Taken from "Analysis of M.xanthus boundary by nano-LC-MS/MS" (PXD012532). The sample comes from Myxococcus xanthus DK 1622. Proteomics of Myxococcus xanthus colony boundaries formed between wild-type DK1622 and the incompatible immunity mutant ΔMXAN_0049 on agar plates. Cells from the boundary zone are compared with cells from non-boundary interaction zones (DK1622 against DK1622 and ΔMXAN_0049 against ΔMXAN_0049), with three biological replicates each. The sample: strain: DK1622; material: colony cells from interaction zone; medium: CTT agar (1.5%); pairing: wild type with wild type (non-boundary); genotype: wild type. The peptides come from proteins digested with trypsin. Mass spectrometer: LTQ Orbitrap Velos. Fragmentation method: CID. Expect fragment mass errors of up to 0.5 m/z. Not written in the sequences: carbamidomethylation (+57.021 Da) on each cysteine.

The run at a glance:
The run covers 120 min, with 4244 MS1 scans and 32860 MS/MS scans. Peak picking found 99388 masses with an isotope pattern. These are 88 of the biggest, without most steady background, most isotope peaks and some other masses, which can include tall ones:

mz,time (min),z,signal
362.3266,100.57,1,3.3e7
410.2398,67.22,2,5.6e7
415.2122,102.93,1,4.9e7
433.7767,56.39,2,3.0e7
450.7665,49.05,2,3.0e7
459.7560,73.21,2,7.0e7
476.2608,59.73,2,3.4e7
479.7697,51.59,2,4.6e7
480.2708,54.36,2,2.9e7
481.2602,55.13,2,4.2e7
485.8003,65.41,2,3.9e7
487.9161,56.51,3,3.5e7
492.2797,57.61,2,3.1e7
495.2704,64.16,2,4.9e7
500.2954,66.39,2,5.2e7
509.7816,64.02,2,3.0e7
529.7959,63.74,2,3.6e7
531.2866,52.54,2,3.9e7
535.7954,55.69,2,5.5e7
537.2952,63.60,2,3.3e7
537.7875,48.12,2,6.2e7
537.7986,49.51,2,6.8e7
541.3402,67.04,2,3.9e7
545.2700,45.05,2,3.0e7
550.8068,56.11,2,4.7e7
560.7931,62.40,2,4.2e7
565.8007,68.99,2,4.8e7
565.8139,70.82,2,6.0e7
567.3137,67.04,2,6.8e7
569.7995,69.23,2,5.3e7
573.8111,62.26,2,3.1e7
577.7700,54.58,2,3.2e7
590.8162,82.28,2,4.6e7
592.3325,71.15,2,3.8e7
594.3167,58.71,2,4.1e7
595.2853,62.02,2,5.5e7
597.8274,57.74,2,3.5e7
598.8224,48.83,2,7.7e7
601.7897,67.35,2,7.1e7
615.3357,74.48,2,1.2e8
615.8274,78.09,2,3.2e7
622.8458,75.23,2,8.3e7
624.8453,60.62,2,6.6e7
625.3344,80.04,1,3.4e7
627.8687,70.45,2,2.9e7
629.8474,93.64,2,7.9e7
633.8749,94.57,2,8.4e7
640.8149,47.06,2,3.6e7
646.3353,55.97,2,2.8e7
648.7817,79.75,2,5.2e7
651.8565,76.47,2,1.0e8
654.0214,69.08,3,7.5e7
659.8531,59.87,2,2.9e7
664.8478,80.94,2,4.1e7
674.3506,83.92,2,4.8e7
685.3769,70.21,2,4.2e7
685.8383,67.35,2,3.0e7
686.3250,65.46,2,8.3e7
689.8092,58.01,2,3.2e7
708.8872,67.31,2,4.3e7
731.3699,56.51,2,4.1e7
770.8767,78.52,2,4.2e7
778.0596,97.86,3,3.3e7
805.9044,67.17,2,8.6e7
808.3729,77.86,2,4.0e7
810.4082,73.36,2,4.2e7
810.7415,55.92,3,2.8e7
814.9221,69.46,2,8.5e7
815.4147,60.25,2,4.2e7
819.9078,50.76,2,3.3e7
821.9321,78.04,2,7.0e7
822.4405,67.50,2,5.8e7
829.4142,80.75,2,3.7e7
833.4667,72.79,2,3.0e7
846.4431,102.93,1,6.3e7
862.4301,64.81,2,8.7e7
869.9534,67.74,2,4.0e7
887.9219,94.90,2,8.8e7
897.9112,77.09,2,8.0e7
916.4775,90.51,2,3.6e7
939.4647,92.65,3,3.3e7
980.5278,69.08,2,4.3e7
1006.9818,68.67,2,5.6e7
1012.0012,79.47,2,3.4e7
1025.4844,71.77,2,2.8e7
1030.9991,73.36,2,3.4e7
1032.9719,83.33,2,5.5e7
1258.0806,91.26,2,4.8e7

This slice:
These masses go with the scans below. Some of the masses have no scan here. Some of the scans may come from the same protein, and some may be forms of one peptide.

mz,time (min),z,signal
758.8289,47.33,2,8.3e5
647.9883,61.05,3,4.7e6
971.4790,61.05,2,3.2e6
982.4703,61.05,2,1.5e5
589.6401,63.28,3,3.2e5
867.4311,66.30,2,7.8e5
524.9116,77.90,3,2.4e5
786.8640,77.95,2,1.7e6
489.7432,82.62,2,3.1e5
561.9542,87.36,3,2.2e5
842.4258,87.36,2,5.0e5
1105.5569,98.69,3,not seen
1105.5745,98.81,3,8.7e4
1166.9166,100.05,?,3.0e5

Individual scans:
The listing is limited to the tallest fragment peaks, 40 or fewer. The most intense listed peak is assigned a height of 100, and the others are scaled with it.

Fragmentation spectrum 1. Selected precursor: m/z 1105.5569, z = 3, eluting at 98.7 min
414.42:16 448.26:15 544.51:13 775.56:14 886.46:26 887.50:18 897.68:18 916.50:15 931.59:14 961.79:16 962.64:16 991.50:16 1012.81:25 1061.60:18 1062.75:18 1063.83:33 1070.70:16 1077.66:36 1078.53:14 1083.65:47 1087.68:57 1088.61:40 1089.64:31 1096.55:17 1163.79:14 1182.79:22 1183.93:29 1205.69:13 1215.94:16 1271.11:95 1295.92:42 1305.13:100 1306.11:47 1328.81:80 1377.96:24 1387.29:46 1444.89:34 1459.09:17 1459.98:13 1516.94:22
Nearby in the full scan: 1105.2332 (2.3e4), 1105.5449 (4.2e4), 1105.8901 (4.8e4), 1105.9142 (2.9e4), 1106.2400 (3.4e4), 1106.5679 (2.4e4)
Marked peaks:
414.42 y4
886.46 y8
1328.81 y12
1077.66 y20^2+
1182.79 y22^2+
1305.13 y24^2+
1205.69 b23-H2O^2+
887.50 y8 isotope
Ranked matches:
1. VALGSDYPFPLGEDRPGTLIESLTELEPAAR with an M+1 precursor (prob. 0.20)
2. VALGSDYPFPLGEDRPGTLIESLTELEPAAR(+0.98) (prob. 0.05)
3. VALGSDYPFPLGEDR(+0.98)PGTLIESLTELEPAAR (prob. 0.05)
Protein: 2-amino-3-carboxymuconate-6-semialdehyde decarboxylase (MXAN_0918, Q1DDU4), if the peptide is right

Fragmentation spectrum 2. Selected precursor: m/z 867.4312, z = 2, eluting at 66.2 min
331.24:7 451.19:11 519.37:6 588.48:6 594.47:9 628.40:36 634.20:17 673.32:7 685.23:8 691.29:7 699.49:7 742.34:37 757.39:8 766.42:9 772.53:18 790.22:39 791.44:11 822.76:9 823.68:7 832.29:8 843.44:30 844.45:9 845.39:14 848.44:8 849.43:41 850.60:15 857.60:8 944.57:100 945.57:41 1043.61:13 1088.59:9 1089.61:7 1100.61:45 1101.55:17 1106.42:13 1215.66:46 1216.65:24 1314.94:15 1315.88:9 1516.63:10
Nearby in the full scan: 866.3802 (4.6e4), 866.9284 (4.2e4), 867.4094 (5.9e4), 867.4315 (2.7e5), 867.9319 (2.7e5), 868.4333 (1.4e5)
Marked peaks:
331.24 y3
628.40 y6
742.34 y7
843.44 y8
944.57 y9
1043.61 y10
1100.61 y11
1215.66 y12
766.42 y15^2+
519.37 b5
634.20 b6
691.29 b7
790.22 b8
1106.42 b11
1516.63 b15
757.39 y15-H2O^2+
673.32 b7-H2O
844.45 y8 isotope
945.57 y9 isotope
1101.55 y11 isotope
1216.65 y12 isotope
Ranked matches:
1. AMGCVDGVTTNPSLLAK (prob. 0.99)
Protein: Probable transaldolase (tal, Q1CZW4)

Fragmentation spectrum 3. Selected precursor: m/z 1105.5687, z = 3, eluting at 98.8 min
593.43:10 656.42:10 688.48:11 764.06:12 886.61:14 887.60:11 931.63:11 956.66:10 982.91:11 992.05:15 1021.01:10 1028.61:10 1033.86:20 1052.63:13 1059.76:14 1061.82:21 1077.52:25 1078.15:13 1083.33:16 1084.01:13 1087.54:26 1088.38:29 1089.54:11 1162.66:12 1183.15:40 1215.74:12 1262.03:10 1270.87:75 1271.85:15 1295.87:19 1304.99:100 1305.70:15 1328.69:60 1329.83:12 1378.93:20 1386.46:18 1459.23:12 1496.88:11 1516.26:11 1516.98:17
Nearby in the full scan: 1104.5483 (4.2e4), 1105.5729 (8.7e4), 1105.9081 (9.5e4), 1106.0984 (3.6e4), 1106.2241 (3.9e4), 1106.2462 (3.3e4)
Marked peaks: no ion series assigned
Ranked matches: unknown

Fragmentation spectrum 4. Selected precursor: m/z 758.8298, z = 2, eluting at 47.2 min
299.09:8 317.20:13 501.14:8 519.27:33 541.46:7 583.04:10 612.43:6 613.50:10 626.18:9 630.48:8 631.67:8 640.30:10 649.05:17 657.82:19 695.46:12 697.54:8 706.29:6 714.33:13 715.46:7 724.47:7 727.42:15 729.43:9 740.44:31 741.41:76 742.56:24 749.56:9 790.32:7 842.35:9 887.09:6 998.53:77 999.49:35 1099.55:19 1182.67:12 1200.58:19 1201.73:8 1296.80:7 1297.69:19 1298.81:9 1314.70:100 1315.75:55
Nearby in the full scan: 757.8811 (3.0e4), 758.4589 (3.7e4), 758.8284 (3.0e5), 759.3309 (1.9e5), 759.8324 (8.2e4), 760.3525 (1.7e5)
Marked peaks:
317.20 y3
519.27 y5
790.32 y8
727.42 b7
842.35 b8
998.53 b10
1099.55 b11
1200.58 b12
1314.70 b13
657.82 b13^2+
706.29 b14^2+
299.09 y3-H2O
714.33 y14-H2O^2+
541.46 b11-H2O^2+
1182.67 b12-H2O
1296.80 b13-H2O
1297.69 b13-NH3
999.49 b10 isotope
1201.73 b12 isotope
1298.81 b13-NH3 isotope
1315.75 b13 isotope
Ranked matches:
1. AHAMGCVDGVTTNPS (prob. 0.99)
Protein: Probable transaldolase (tal, Q1CZW4)

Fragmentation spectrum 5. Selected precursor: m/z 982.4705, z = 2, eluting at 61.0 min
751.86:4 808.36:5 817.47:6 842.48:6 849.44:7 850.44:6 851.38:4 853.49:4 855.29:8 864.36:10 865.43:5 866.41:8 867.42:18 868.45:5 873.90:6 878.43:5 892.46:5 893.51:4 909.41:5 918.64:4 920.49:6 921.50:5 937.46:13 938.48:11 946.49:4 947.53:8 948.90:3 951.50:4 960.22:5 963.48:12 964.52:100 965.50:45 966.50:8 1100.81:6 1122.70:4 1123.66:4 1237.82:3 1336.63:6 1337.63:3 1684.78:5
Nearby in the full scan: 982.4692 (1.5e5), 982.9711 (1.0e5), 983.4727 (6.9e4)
Marked peaks:
1100.81 y11
1237.82 y12
1684.78 y16
878.43 y17^2+
864.36 b8
865.43 b8 isotope
Ranked matches:
1. AHAMGCVDGVTTNPSLLAK + a sodium ion in place of a proton (+21.982 Da) (site open) (prob. 0.90)
Protein: Probable transaldolase (tal, Q1CZW4)

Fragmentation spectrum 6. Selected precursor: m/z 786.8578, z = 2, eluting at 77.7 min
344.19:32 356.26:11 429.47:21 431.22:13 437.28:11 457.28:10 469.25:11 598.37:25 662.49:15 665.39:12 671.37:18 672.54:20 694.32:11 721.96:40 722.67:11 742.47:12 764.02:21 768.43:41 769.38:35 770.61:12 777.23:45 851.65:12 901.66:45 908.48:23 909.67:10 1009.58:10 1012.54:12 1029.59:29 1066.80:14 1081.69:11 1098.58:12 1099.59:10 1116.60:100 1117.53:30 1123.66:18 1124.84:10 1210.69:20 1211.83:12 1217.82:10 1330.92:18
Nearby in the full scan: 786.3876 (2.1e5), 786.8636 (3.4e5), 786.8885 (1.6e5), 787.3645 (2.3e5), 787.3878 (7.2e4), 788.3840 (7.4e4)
Marked peaks:
356.26 y3
469.25 y4
598.37 y5
901.66 y8
1029.59 y9
1116.60 y10
344.19 b3
457.28 b4
672.54 b6
1217.82 b11
1330.92 b12
1012.54 y9-NH3
1098.58 y10-H2O
429.47 a4
1099.59 y10-H2O isotope
1117.53 y10 isotope
Ranked matches:
1. LDDISQDGMELISH (prob. 0.99)
Protein: Probable transaldolase (tal, Q1CZW4)

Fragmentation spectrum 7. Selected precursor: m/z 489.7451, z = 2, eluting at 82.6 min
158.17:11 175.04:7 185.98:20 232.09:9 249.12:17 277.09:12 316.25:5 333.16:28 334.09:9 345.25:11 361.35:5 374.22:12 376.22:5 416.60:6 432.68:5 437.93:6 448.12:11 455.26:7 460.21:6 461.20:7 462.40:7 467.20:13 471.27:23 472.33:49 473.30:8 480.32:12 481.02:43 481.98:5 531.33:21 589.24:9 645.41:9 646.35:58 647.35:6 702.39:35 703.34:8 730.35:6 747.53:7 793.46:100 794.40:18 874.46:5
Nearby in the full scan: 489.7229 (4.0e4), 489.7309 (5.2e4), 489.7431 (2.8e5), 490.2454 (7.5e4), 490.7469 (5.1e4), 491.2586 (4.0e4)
Marked peaks:
175.04 y1
232.09 y2
345.25 y3
531.33 y4
646.35 y5
793.46 y6
432.68 y7^2+
185.98 b2
333.16 b3
448.12 b4
747.53 b6
316.25 b3-NH3
730.35 b6-NH3
158.17 a2 or y1-NH3
481.02 precursor-H2O^2+
647.35 y5 isotope
794.40 y6 isotope
Ranked matches:
1. NAFDWLGR (prob. 0.99)
Protein: 2-amino-3-carboxymuconate-6-semialdehyde decarboxylase (MXAN_0918, Q1DDU4)

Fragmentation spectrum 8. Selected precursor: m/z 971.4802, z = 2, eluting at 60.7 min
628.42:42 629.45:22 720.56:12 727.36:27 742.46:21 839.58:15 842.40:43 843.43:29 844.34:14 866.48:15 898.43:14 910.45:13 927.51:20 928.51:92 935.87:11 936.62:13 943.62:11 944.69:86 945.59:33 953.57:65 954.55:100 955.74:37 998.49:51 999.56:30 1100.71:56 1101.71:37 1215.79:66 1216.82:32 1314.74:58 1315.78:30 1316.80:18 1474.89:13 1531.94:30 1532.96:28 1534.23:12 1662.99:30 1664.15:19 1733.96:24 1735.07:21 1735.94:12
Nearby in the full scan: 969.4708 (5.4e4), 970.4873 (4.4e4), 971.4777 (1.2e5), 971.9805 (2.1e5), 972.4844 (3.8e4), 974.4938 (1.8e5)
Compared with scan 5, the neutral mass is about 21.98 Da lighter. Recurring here: scan 5's y11. Shifted by that mass: scan 5's b8 to 842.40, y12 to 1215.79, y16 to 1662.99.
Marked peaks:
742.46 y7
944.69 y9
1100.71 y11
1215.79 y12
1314.74 y13
1474.89 y14
1531.94 y15
1662.99 y16
1733.96 y17
727.36 b7
842.40 b8
998.49 b10
898.43 b18^2+
628.42 y6 or b6
945.59 y9 isotope
999.56 b10 isotope
1101.71 y11 isotope
1216.82 y12 isotope
1315.78 y13 isotope
1532.96 y15 isotope
1664.15 y16 isotope
1735.07 y17 isotope
Ranked matches:
1. AHAMGCVDGVTTNPSLLAK (prob. 0.99)
Protein: Probable transaldolase (tal, Q1CZW4)

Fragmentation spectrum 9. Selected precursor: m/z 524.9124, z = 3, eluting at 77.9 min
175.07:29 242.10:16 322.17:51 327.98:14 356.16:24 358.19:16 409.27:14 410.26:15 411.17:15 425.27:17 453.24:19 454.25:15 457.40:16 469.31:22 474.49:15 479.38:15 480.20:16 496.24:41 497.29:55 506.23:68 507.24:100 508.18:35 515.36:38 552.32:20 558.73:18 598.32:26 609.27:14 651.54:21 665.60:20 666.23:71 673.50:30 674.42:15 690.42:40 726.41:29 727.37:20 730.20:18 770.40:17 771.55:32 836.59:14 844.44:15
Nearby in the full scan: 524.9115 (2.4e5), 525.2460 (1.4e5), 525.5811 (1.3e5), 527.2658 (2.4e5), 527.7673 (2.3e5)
The same neutral mass as scan 6, in a different charge state and at about the same time. The peaks in common include that scan's b4, y3, y4 and y5.
Marked peaks:
356.16 y3
469.31 y4
598.32 y5
515.36 y9^2+
558.73 y10^2+
730.20 y13^2+
457.40 b4
844.44 b8
609.27 b11^2+
666.23 b12^2+
479.38 b9-H2O^2+
Ranked matches:
1. LDDISQDGMELISH (prob. 0.99)
Protein: Probable transaldolase (tal, Q1CZW4)

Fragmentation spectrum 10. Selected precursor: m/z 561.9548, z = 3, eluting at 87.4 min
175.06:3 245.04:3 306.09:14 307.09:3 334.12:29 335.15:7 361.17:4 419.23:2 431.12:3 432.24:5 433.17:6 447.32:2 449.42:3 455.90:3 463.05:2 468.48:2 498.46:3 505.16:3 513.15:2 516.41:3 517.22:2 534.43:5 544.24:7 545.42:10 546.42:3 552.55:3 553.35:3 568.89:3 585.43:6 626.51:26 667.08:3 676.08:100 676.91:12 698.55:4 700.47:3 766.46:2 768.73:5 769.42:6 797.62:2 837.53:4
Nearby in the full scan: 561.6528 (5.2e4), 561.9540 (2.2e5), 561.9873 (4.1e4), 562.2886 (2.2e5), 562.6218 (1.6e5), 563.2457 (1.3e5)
Marked peaks:
175.06 y1
585.43 y5
700.47 y6
837.53 y7
568.89 y10^2+
626.51 y11^2+
676.08 y12^2+
334.12 b2
433.17 b3
306.09 a2
Ranked matches:
1. FWVDSLVHDPEALR (prob. 0.99)
Protein: 2-amino-3-carboxymuconate-6-semialdehyde decarboxylase (MXAN_0918, Q1DDU4)

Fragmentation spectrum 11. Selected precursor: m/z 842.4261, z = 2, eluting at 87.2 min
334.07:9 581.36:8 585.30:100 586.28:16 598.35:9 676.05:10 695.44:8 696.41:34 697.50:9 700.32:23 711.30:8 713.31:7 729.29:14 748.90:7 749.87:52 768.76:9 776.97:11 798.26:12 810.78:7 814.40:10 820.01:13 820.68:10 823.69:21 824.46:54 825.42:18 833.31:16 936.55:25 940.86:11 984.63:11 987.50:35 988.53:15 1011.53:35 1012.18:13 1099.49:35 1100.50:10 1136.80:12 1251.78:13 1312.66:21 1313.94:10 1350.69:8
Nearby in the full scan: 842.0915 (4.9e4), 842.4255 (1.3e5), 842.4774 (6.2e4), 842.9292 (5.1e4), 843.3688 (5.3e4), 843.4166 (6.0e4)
The same neutral mass as scan 10, at another charge and at about the same time. Recurring here: scan 10's b2, y5, y6 and y12^2+.
Marked peaks:
585.30 y5
700.32 y6
936.55 y8
1136.80 y10
1251.78 y11
1350.69 y12
676.05 y12^2+
334.07 b2
984.63 b8
1099.49 b9
833.31 precursor-H2O^2+
586.28 y5 isotope
1100.50 b9 isotope
Ranked matches:
1. FWVDSLVHDPEALR (prob. 0.99)
Protein: 2-amino-3-carboxymuconate-6-semialdehyde decarboxylase (MXAN_0918, Q1DDU4)

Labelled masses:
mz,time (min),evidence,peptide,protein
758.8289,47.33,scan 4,AHAMGCVDGVTTNPS,tal
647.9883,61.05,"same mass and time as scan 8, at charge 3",AHAMGCVDGVTTNPSLLAK,tal
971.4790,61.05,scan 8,AHAMGCVDGVTTNPSLLAK,tal
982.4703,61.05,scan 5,"AHAMGCVDGVTTNPSLLAK, carrying a sodium ion in place of a proton (+21.982 Da) at an undetermined site",tal
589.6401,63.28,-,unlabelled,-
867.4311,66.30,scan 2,AMGCVDGVTTNPSLLAK,tal
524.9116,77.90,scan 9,LDDISQDGMELISH,tal
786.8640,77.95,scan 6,LDDISQDGMELISH,tal
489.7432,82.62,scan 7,NAFDWLGR,2-amino-3-carboxymuconate-6-semialdehyde decarboxylase (Q1DDU4)
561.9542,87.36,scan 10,FWVDSLVHDPEALR,2-amino-3-carboxymuconate-6-semialdehyde decarboxylase (Q1DDU4)
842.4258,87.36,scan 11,FWVDSLVHDPEALR,2-amino-3-carboxymuconate-6-semialdehyde decarboxylase (Q1DDU4)
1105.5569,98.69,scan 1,VALGSDYPFPLGEDRPGTLIESLTELEPAAR with an M+1 precursor (only a guess),"2-amino-3-carboxymuconate-6-semialdehyde decarboxylase (Q1DDU4), if the peptide is right"
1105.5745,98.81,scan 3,unlabelled,-
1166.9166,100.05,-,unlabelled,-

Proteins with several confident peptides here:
- Scans 2, 4, 5, 6, 8 and 9: 4 peptides of Probable transaldolase (tal, Q1CZW4). These scans cover residues 16-34 and 133-146 of its 223 residues.
- Scans 7, 10 and 11: 2 peptides of 2-amino-3-carboxymuconate-6-semialdehyde decarboxylase (MXAN_0918, Q1DDU4). These scans cover residues 263-276 and 324-331 of its 338 residues. Scan 1 may belong here too.